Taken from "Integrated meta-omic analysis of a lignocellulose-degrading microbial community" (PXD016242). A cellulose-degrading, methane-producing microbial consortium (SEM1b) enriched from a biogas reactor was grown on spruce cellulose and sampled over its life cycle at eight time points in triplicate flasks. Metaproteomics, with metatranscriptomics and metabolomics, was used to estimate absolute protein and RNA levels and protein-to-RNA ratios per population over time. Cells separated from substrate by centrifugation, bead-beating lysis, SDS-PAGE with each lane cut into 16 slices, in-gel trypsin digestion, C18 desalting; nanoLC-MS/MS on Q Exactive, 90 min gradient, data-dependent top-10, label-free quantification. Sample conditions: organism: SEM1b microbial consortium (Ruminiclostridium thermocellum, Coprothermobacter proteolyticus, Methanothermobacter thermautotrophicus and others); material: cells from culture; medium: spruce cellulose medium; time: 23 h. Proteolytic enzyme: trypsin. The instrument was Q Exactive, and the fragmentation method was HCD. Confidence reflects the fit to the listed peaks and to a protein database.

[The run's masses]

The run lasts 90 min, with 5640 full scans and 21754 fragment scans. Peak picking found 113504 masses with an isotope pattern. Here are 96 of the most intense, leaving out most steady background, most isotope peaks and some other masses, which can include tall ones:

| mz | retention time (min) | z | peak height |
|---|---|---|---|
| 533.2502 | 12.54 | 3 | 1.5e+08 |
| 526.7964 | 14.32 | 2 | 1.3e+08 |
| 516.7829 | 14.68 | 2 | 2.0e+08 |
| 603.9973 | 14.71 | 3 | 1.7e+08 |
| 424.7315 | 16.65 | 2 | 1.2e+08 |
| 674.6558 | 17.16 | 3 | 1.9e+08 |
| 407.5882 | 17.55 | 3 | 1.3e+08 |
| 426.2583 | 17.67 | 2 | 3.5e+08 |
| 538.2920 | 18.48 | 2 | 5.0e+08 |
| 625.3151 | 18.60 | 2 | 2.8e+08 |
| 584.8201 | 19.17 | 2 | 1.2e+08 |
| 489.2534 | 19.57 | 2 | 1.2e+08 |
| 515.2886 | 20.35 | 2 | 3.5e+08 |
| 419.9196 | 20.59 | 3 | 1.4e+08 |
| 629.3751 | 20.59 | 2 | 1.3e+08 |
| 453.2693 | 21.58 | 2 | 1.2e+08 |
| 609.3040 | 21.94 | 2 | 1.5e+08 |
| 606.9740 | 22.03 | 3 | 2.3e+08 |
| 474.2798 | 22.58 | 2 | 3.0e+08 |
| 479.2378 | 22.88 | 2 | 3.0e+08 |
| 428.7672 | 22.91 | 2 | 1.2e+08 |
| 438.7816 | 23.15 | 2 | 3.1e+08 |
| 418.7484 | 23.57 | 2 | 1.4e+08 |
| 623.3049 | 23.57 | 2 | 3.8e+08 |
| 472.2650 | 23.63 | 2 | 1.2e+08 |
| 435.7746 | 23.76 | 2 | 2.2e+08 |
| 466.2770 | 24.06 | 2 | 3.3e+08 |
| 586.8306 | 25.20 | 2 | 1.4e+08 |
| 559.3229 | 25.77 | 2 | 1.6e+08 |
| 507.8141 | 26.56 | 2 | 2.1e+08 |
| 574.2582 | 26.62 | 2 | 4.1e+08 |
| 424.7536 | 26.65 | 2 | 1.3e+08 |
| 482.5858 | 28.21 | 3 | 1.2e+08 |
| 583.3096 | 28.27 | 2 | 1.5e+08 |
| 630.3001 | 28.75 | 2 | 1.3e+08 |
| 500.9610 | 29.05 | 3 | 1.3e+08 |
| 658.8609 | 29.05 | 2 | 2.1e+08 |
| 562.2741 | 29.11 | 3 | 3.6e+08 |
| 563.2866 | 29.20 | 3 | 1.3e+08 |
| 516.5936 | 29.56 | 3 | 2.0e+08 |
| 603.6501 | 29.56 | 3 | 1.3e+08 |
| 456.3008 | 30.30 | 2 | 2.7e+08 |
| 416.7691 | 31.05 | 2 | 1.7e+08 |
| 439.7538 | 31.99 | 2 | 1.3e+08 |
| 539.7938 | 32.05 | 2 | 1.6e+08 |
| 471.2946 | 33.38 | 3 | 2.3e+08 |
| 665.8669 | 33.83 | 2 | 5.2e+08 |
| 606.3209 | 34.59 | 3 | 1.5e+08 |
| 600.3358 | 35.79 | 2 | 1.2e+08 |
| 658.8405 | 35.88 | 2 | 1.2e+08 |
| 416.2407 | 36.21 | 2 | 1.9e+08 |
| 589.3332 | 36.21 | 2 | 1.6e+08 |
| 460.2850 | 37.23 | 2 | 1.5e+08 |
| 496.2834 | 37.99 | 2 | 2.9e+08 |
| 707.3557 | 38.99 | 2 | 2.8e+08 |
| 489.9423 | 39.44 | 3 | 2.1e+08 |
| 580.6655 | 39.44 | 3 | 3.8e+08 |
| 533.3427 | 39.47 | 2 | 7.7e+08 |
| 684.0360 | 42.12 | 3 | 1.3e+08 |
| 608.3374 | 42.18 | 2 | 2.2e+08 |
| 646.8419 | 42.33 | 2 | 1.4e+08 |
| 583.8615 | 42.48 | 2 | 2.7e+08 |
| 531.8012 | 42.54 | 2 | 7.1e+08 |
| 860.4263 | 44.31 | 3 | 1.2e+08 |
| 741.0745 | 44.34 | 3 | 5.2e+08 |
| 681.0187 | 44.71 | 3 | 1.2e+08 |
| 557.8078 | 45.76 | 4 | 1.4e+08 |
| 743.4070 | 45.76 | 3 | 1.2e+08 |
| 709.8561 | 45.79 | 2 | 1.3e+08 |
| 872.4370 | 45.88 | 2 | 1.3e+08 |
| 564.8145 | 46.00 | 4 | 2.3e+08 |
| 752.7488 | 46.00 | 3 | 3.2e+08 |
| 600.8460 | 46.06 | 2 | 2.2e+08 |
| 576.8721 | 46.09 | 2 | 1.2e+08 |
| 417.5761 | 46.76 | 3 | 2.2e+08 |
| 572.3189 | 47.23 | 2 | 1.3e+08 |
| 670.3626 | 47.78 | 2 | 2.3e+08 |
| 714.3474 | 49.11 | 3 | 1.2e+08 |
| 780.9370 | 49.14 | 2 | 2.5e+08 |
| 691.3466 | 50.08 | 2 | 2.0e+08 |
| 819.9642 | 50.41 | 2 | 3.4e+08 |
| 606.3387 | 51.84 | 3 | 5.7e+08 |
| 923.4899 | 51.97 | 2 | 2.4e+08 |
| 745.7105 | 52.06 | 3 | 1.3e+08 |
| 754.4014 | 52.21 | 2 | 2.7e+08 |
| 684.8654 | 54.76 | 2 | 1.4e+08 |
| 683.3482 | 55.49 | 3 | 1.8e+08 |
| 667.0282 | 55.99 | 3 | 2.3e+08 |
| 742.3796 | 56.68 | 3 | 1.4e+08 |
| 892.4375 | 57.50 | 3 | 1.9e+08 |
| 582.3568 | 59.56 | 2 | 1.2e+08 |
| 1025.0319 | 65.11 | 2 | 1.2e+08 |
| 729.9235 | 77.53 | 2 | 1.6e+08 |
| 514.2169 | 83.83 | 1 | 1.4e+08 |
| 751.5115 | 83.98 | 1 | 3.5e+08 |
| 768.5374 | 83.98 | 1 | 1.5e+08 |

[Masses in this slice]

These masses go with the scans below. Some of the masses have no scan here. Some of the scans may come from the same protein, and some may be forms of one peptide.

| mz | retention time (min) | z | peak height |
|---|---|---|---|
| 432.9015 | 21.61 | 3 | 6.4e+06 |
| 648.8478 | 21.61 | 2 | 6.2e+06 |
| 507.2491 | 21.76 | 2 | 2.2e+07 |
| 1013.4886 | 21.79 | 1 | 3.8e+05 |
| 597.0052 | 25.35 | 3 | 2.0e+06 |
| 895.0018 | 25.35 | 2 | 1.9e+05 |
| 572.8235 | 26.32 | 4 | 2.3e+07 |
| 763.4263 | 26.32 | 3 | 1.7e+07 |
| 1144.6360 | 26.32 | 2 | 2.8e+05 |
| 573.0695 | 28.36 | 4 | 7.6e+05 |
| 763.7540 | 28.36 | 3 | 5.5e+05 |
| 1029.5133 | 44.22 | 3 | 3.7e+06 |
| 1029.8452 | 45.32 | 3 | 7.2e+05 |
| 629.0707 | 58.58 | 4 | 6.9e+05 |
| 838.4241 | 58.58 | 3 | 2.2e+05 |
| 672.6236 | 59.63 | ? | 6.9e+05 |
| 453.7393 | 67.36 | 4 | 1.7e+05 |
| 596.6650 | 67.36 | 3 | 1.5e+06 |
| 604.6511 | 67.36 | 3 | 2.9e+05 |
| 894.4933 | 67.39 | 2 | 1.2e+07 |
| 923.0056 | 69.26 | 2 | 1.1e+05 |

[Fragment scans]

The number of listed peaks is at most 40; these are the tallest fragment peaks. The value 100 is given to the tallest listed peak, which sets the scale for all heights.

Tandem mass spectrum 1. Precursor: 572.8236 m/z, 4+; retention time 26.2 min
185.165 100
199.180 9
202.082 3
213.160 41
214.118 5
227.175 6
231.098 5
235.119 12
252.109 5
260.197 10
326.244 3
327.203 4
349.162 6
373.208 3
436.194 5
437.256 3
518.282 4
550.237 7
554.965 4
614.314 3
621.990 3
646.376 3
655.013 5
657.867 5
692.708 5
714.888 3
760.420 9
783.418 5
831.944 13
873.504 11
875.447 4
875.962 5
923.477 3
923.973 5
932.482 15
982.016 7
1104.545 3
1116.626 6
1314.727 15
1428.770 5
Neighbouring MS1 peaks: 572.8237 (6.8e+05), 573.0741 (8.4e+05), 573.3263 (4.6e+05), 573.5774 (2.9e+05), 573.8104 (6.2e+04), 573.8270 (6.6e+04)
Hits: {"VIIVNSPHNPTGSVLNKEELK": "99%"}
Protein: Aminotransferase (COPRO5265_1194, B5Y9Q5, Coprothermobacter proteolyticus)
Fragment assignments: 185.165 = a2; 199.180 = internal II-CO; 202.082 = internal NS; 213.160 = b2; 214.118 = internal VN; 227.175 = internal II; 235.119 = internal PH; 252.109 = internal HN; 260.197 = y2; 326.244 = b3; 327.203 = internal IVN; 349.162 = internal PHN; 436.194 = internal NSPH; 437.256 = y7 2+; 518.282 = y4; 554.965 = y15 3+; 621.990 = y17 3+; 646.376 = y5; 655.013 = y18 3+; 657.867 = y12 2+; 692.708 = y19 3+; 714.888 = y13 2+; 760.420 = y6; 783.418 = y14 2+; 831.944 = y15 2+; 873.504 = y7; 923.477 = y17-H2O 2+; 923.973 = y17-NH3 2+; 932.482 = y17 2+; 982.016 = y18 2+; 1116.626 = y10; 1314.727 = y12; 1428.770 = y13

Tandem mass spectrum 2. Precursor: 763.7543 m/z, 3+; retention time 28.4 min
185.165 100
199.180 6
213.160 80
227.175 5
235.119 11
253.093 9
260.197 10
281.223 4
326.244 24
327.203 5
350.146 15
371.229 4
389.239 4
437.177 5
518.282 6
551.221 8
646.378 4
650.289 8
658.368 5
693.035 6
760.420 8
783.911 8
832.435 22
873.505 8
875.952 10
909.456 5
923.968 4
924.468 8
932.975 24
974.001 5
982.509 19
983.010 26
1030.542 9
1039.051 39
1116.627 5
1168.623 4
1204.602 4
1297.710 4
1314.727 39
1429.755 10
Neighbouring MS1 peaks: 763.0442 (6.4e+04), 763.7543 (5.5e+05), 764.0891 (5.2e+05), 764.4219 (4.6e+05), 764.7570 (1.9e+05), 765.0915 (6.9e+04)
Relative to scan 1, this peptide measures about 0.98 Da heavier. Shared peaks include that scan's b3, y2, y4, y5, y6, y7, y10 and y12. Shifted by that mass, divided by the ion's charge: scan 1's y13 to 1429.755, y14 2+ to 783.911, y15 2+ to 832.435, y17 2+ to 932.975, y18 2+ to 982.509.
Hits: {"VIIVNSPHN(+0.98)PTGSVLNKEELK": "98%"}
Protein: Aminotransferase (COPRO5265_1194, B5Y9Q5, Coprothermobacter proteolyticus)
Fragment assignments: 185.165 = a2; 199.180 = internal II-CO; 213.160 = b2; 227.175 = internal II; 235.119 = internal PH; 253.093 = internal HN(+0.98); 260.197 = y2; 326.244 = b3; 327.203 = internal IVN; 350.146 = internal PHN(+0.98); 371.229 = y3-H2O; 389.239 = y3; 437.177 = internal SPHN(+0.98); 518.282 = y4; 646.378 = y5; 693.035 = y19 3+; 760.420 = y6; 783.911 = y14 2+; 832.435 = y15 2+; 873.505 = y7; 875.952 = y16 2+; 923.968 = y17-H2O 2+; 924.468 = y17-NH3 2+; 932.975 = y17 2+; 974.001 = y18-NH3 2+; 982.509 = y18 2+; 983.010 = y18 2+ iso1; 1030.542 = y19-NH3 2+; 1039.051 = y19 2+; 1116.627 = y10; 1297.710 = y12-NH3; 1314.727 = y12; 1429.755 = y13

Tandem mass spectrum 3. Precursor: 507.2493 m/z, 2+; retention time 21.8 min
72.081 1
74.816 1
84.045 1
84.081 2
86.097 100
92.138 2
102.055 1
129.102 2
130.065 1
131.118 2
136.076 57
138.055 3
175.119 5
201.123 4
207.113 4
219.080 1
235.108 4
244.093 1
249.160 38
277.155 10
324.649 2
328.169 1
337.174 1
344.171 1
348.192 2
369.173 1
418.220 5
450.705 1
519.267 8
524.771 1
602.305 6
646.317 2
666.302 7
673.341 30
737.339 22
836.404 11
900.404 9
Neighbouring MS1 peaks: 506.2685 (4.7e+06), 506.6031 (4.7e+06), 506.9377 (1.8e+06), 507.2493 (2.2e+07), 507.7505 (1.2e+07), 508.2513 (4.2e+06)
Hits: {"IYAM(+15.99)TGWR": "99%"}
Protein: Aminotransferase (COPRO5265_1194, B5Y9Q5, Coprothermobacter proteolyticus)
Fragment assignments: 86.097 = imm(L/I); 136.076 = imm(Y); 175.119 = y1; 207.113 = internal YA-CO; 219.080 = internal AM(+15.99); 235.108 = internal YA; 249.160 = a2; 277.155 = b2; 324.649 = y5-H2O 2+; 337.174 = y6-CH4SO 2+; 344.171 = y2-NH3; 348.192 = b3; 369.173 = y6 2+; 418.220 = y3; 450.705 = y7 2+; 519.267 = y4; 602.305 = y5-CH4SO; 666.302 = y5; 673.341 = y6-CH4SO; 737.339 = y6; 836.404 = y7-CH4SO; 900.404 = y7

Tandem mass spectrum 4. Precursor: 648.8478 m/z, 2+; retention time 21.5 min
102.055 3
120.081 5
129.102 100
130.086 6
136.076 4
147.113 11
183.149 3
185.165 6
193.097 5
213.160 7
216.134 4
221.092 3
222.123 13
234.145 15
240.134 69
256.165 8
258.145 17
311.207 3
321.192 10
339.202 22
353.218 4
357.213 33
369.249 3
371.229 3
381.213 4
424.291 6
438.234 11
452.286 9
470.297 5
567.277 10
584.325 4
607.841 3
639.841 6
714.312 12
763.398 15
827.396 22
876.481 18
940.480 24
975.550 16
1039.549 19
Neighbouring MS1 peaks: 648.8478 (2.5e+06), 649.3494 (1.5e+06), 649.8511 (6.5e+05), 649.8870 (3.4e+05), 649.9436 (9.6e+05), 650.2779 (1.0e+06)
Hits: {"EKVILM(+15.99)EGFSK": "99%"}
Protein: Aminotransferase (COPRO5265_1194, B5Y9Q5, Coprothermobacter proteolyticus)
Fragment assignments: 102.055 = a1; 120.081 = imm(F); 129.102 = y1-H2O; 130.086 = y1-NH3; 147.113 = y1; 185.165 = internal VI-CO; 213.160 = internal VI; 216.134 = y2-H2O; 234.145 = y2; 240.134 = b2-H2O; 258.145 = b2; 339.202 = b3-H2O; 357.213 = b3; 381.213 = y3; 438.234 = y4; 452.286 = b4-H2O; 470.297 = b4; 567.277 = y5; 584.325 = y10 2+; 639.841 = precursor-H2O 2+; 714.312 = y6; 763.398 = y7-CH4SO; 827.396 = y7; 876.481 = y8-CH4SO; 940.480 = y8; 975.550 = y9-CH4SO; 1039.549 = y9

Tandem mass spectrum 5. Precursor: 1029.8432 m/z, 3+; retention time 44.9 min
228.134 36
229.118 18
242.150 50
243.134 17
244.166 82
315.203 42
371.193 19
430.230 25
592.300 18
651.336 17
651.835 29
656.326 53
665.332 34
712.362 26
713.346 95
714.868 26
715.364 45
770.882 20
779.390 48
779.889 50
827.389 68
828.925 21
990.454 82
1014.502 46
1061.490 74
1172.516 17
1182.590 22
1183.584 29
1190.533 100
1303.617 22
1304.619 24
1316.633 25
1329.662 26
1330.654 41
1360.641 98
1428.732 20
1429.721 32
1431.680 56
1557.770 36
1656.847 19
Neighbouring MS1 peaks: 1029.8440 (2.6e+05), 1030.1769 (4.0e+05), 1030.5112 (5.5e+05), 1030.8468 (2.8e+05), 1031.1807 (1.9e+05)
Hits: {"LQTNVYSHAPAFVQ(+0.98)VAGIEAYNGPQ(+0.98)DAPK": "90%", "LQTNVYSHAPAFVQ(+0.98)VAGIEAYN(+0.98)GPQDAPK": "10%"}
Localization is not certain.
Protein: Aminotransferase (COPRO5265_1194, B5Y9Q5, Coprothermobacter proteolyticus)
Fragment assignments for the leading candidate: 228.134 = internal VAG; 229.118 = internal VQ(+0.98); 242.150 = b2; 243.134 = internal IE; 244.166 = y2; 315.203 = y3; 371.193 = internal AGIE; 430.230 = y4; 656.326 = y6; 665.332 = b12 2+; 713.346 = y7; 714.868 = b13 2+; 770.882 = b14-NH3 2+; 779.390 = b14 2+; 779.889 = b14 2+ iso1; 827.389 = y8; 828.925 = b15 2+; 990.454 = y9; 1014.502 = b9; 1061.490 = y10; 1172.516 = y11-H2O; 1182.590 = b11; 1183.584 = b11 iso1; 1190.533 = y11; 1303.617 = y12; 1304.619 = y12 iso1; 1329.662 = b12; 1330.654 = b12 iso1; 1360.641 = y13; 1428.732 = b13; 1431.680 = y14; 1557.770 = b14; 1656.847 = b15

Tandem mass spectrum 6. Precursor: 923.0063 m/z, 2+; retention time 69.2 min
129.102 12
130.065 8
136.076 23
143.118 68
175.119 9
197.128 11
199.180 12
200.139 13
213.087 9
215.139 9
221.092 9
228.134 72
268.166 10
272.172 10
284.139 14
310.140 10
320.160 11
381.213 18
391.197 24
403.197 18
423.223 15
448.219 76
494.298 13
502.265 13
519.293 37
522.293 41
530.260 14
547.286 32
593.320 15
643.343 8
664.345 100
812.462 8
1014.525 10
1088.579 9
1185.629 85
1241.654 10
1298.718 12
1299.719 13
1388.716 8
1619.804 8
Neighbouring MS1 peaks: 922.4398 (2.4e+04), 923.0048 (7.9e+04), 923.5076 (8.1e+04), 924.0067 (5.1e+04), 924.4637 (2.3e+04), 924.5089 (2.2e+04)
Hits: {"(+57.02)-LGYGVLPPDLVPWFSK": "60%"}
Protein: Aminotransferase (COPRO5265_1194, B5Y9Q5, Coprothermobacter proteolyticus), if the peptide is right
Fragment assignments: 129.102 = y1-H2O; 136.076 = imm(Y); 143.118 = a1; 197.128 = internal VP; 200.139 = a2; 213.087 = internal PD; 221.092 = internal GY; 228.134 = b2; 284.139 = internal PW; 310.140 = internal PPD; 320.160 = internal YGV; 381.213 = y3; 391.197 = b3; 423.223 = internal LPPD; 448.219 = b4; 519.293 = a5; 522.293 = internal PPDLV; 547.286 = b5; 593.320 = y10 2+; 664.345 = y5; 1088.579 = y9; 1185.629 = y10; 1298.718 = y11; 1299.719 = y11 iso1

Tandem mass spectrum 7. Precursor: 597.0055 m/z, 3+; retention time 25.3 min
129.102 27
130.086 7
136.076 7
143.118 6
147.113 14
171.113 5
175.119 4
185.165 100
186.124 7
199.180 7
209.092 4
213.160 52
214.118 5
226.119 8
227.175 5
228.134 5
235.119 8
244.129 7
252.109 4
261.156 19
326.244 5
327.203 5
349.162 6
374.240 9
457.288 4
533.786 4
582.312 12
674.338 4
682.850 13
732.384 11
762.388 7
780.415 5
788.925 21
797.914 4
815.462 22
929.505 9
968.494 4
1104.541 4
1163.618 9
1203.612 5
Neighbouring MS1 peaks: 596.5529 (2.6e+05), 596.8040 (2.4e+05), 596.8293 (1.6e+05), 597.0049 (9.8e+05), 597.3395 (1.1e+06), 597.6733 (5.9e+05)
Compared with scan 1, the neutral mass is about 499.27 Da lighter. Shared peaks include scan 1's b2 and b3. Shifted by that mass, divided by the ion's charge: that scan's y6 to 261.156 (y2 here), y7 to 374.240 (y3 here), y12 to 815.462 (y8 here), y13 to 929.505 (y9 here), y14 2+ to 533.786 (y10 2+ here).
Hits: {"VIIVNSPHNPTGSVLNK": "99%"}
Protein: Aminotransferase (COPRO5265_1194, B5Y9Q5, Coprothermobacter proteolyticus)
Fragment assignments: 129.102 = y1-H2O; 130.086 = y1-NH3; 147.113 = y1; 185.165 = a2; 186.124 = internal VN-CO; 199.180 = internal II-CO; 213.160 = b2; 214.118 = internal VN; 227.175 = internal II; 228.134 = internal LN; 235.119 = internal PH; 244.129 = y2-NH3; 252.109 = internal HN; 261.156 = y2; 326.244 = b3; 327.203 = internal IVN; 349.162 = internal PHN; 374.240 = y3; 533.786 = y10 2+; 582.312 = y11 2+; 674.338 = y13-NH3 2+; 682.850 = y13 2+; 732.384 = y14 2+; 780.415 = y15-NH3 2+; 788.925 = y15 2+; 815.462 = y8; 929.505 = y9; 1163.618 = y11

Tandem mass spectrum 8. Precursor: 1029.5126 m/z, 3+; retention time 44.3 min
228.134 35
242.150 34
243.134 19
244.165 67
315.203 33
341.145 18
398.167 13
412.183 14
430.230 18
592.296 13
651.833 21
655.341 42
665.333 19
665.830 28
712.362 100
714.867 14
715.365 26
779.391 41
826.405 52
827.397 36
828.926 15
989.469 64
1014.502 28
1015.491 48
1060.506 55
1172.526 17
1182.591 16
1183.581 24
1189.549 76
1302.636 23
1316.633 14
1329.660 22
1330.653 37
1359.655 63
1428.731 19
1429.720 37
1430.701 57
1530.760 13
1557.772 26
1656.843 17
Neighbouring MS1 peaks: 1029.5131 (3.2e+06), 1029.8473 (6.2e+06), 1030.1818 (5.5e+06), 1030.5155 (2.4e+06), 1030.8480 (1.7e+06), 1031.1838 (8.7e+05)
Hits: {"LQ(+0.98)TNVYSHAPAFVQVAGIEAYNGPQDAPK": "35%", "LQTNVYSHAPAFVQ(+0.98)VAGIEAYNGPQDAPK": "30%", "LQTN(+0.98)VYSHAPAFVQVAGIEAYNGPQDAPK": "25%"}
Localization is not certain.
Protein: Aminotransferase (COPRO5265_1194, B5Y9Q5, Coprothermobacter proteolyticus)
Fragment assignments for the leading candidate: 228.134 = internal VQ; 242.150 = internal AGI; 243.134 = b2; 244.165 = y2; 315.203 = y3; 341.145 = internal PQD; 398.167 = internal GPQD; 412.183 = internal PQDA; 430.230 = y4; 592.296 = b11 2+; 651.833 = y12 2+; 655.341 = y6; 665.830 = b12 2+; 712.362 = y7; 715.365 = b13 2+; 779.391 = b14 2+; 826.405 = y8; 828.926 = b15 2+; 989.469 = y9; 1015.491 = b9; 1060.506 = y10; 1172.526 = y11-NH3; 1183.581 = b11; 1189.549 = y11; 1302.636 = y12; 1330.653 = b12; 1359.655 = y13; 1429.720 = b13; 1430.701 = y14; 1557.772 = b14; 1656.843 = b15

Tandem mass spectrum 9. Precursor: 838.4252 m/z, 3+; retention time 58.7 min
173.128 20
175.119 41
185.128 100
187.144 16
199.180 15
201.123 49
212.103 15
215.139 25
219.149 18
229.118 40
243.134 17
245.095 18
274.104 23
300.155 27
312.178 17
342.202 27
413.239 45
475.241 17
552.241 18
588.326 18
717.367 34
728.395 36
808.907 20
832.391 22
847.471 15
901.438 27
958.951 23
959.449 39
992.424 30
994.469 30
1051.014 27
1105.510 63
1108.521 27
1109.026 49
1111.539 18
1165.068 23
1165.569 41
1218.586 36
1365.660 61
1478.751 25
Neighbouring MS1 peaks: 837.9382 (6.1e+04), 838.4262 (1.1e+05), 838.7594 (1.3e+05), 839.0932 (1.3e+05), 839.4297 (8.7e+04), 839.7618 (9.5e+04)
Hits: {"AILDLADGEHLFILC(+57.02)DELYHR": "99%"}
Protein: Aminotransferase (COPRO5265_1194, B5Y9Q5, Coprothermobacter proteolyticus)
Fragment assignments: 175.119 = y1; 185.128 = b2; 201.123 = internal LD-CO; 215.139 = internal EL-CO; 229.118 = internal LD; 243.134 = internal EL; 300.155 = internal DLA; 312.178 = y2; 342.202 = internal ILD; 413.239 = b4; 475.241 = y3; 588.326 = y4; 717.367 = y5; 832.391 = y6; 901.438 = y14 2+; 958.951 = y15 2+; 959.449 = y15 2+ iso1; 992.424 = y7; 994.469 = y16 2+; 1051.014 = y17 2+; 1105.510 = y8; 1108.521 = y18 2+; 1109.026 = y18 2+ iso1; 1165.068 = y19 2+; 1165.569 = y19 2+ iso1; 1218.586 = y9; 1365.660 = y10; 1478.751 = y11

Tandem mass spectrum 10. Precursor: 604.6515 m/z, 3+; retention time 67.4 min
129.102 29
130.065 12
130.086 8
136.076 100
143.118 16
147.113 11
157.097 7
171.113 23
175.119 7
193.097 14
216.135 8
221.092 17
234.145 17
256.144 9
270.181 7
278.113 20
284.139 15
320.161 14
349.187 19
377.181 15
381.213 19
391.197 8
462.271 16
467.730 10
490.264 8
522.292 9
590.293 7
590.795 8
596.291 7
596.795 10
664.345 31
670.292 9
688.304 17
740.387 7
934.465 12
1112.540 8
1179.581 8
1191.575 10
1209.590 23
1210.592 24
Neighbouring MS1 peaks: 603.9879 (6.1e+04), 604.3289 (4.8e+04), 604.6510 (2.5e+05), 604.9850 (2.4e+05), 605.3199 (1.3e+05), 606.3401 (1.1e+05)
Hits: {"LGYGVLPPDLVPWFSK with an aluminium ion in place of three protons (+23.958 Da) (unlocalised)": "90%"}
Protein: Aminotransferase (COPRO5265_1194, B5Y9Q5, Coprothermobacter proteolyticus)
Fragment assignments: 129.102 = y1-H2O; 130.086 = y1-NH3; 136.076 = imm(Y); 143.118 = a2; 147.113 = y1; 157.097 = internal GV; 171.113 = b2; 193.097 = internal GY-CO; 216.135 = y2-H2O; 221.092 = internal GY; 234.145 = y2; 256.144 = internal PW-CO; 270.181 = internal GVL; 278.113 = internal GYG; 284.139 = internal PW; 320.161 = internal YGV; 377.181 = internal GYGV; 381.213 = y3; 391.197 = b4; 462.271 = a5; 490.264 = b5; 596.291 = y10-H2O 2+; 596.795 = y10-H2O 2+ iso1; 664.345 = y5; 1112.540 = y9; 1191.575 = y10-H2O; 1209.590 = y10; 1210.592 = y10 iso1

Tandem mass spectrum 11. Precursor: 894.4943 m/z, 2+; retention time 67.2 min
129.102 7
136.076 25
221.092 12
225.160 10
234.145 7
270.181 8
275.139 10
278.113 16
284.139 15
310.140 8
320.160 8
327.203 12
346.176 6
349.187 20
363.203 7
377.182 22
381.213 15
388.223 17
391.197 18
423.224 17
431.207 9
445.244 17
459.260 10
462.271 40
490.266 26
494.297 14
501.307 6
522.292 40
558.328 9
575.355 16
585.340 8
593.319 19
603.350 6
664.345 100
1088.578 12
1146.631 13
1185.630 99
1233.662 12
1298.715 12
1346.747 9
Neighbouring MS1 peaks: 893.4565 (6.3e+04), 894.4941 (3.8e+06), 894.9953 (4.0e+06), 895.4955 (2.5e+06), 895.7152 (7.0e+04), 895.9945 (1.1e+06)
Compared with scan 10, the neutral mass is about 23.96 Da lighter. Shared peaks include scan 10's b4, b5, y2, y3 and y5. Shifted by that mass: scan 10's y9 to 1088.578, y10 to 1185.630.
Hits: {"LGYGVLPPDLVPWFSK": "90%"}
Protein: Aminotransferase (COPRO5265_1194, B5Y9Q5, Coprothermobacter proteolyticus)
Fragment assignments: 129.102 = y1-H2O; 136.076 = imm(Y); 221.092 = internal GY; 234.145 = y2; 270.181 = internal GVL; 278.113 = internal GYG; 284.139 = internal PW; 310.140 = internal PPD; 320.160 = internal YGV; 363.203 = y3-H2O; 377.182 = internal GYGV; 381.213 = y3; 391.197 = b4; 423.224 = internal LPPD; 431.207 = internal PWF; 462.271 = a5; 490.266 = b5; 522.292 = internal PPDLV; 575.355 = a6; 585.340 = b6-H2O; 593.319 = y10 2+; 603.350 = b6; 664.345 = y5; 1088.578 = y9; 1185.630 = y10; 1298.715 = y11

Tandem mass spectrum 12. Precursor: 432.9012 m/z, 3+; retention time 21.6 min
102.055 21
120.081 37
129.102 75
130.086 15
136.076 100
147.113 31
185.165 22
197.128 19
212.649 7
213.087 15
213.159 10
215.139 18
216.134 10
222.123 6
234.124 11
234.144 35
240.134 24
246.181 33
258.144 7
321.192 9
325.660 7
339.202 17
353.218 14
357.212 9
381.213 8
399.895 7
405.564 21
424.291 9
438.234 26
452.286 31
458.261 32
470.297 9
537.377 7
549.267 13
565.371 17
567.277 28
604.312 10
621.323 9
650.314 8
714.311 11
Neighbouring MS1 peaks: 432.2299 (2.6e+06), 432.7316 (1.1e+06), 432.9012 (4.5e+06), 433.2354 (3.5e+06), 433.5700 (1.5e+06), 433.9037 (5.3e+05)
Same neutral mass as scan 4, at another charge and at about the same time. The peaks in common include scan 4's b3, b4, y1, y2, y3, y4, y5 and y6.
Hits: {"EKVILM(+15.99)EGFSK": "99%"}
Protein: Aminotransferase (COPRO5265_1194, B5Y9Q5, Coprothermobacter proteolyticus)
Fragment assignments: 102.055 = a1; 120.081 = imm(F); 129.102 = y1-H2O; 130.086 = y1-NH3; 147.113 = y1; 185.165 = internal VI-CO; 213.159 = internal VI; 216.134 = y2-H2O; 234.144 = y2; 240.134 = b2-H2O; 258.144 = b2; 339.202 = b3-H2O; 357.212 = b3; 381.213 = y3; 438.234 = y4; 452.286 = b4-H2O; 470.297 = b4; 549.267 = y5-H2O; 565.371 = b5-H2O; 567.277 = y5; 650.314 = y6-CH4SO; 714.311 = y6

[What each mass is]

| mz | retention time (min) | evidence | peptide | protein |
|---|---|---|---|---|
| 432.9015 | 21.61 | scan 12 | EKVILM(+15.99)EGFSK | Aminotransferase (B5Y9Q5) |
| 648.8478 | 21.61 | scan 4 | EKVILM(+15.99)EGFSK | Aminotransferase (B5Y9Q5) |
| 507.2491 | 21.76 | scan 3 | IYAM(+15.99)TGWR | Aminotransferase (B5Y9Q5) |
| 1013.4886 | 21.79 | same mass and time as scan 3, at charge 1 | IYAM(+15.99)TGWR | Aminotransferase (B5Y9Q5) |
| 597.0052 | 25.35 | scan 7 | VIIVNSPHNPTGSVLNK | Aminotransferase (B5Y9Q5) |
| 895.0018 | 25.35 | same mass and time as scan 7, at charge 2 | VIIVNSPHNPTGSVLNK | Aminotransferase (B5Y9Q5) |
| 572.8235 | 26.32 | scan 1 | VIIVNSPHNPTGSVLNKEELK | Aminotransferase (B5Y9Q5) |
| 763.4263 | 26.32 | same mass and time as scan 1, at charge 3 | VIIVNSPHNPTGSVLNKEELK | Aminotransferase (B5Y9Q5) |
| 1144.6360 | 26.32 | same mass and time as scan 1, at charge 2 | VIIVNSPHNPTGSVLNKEELK | Aminotransferase (B5Y9Q5) |
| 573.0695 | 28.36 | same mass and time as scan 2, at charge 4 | VIIVNSPHN(+0.98)PTGSVLNKEELK | Aminotransferase (B5Y9Q5) |
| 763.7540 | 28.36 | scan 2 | VIIVNSPHN(+0.98)PTGSVLNKEELK | Aminotransferase (B5Y9Q5) |
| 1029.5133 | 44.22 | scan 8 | LQ(+0.98)TNVYSHAPAFVQVAGIEAYNGPQDAPK (site uncertain) | Aminotransferase (B5Y9Q5) |
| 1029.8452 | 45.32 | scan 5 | LQTNVYSHAPAFVQ(+0.98)VAGIEAYNGPQ(+0.98)DAPK (site uncertain) | Aminotransferase (B5Y9Q5) |
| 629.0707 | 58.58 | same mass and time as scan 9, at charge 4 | AILDLADGEHLFILC(+57.02)DELYHR | Aminotransferase (B5Y9Q5) |
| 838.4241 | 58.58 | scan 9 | AILDLADGEHLFILC(+57.02)DELYHR | Aminotransferase (B5Y9Q5) |
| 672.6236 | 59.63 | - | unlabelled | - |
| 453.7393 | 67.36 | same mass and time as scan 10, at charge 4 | LGYGVLPPDLVPWFSK + an aluminium ion in place of three protons (+23.958 Da) (site open) | Aminotransferase (B5Y9Q5) |
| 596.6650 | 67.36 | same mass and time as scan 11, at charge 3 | LGYGVLPPDLVPWFSK | Aminotransferase (B5Y9Q5) |
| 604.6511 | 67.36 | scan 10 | LGYGVLPPDLVPWFSK plus an aluminium ion in place of three protons (+23.958 Da), site not determined | Aminotransferase (B5Y9Q5) |
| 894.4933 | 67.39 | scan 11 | LGYGVLPPDLVPWFSK | Aminotransferase (B5Y9Q5) |
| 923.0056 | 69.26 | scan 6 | (+57.02)-LGYGVLPPDLVPWFSK (uncertain) | Aminotransferase (B5Y9Q5), if the peptide is right |

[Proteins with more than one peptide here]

- Scans 1, 2, 3, 4, 5, 7, 8, 9, 10, 11 and 12: 7 peptides of Aminotransferase (COPRO5265_1194, B5Y9Q5, Coprothermobacter proteolyticus). These scans cover residues 167-208 and 227-290 of its 391 residues. Scan 6 may belong here too.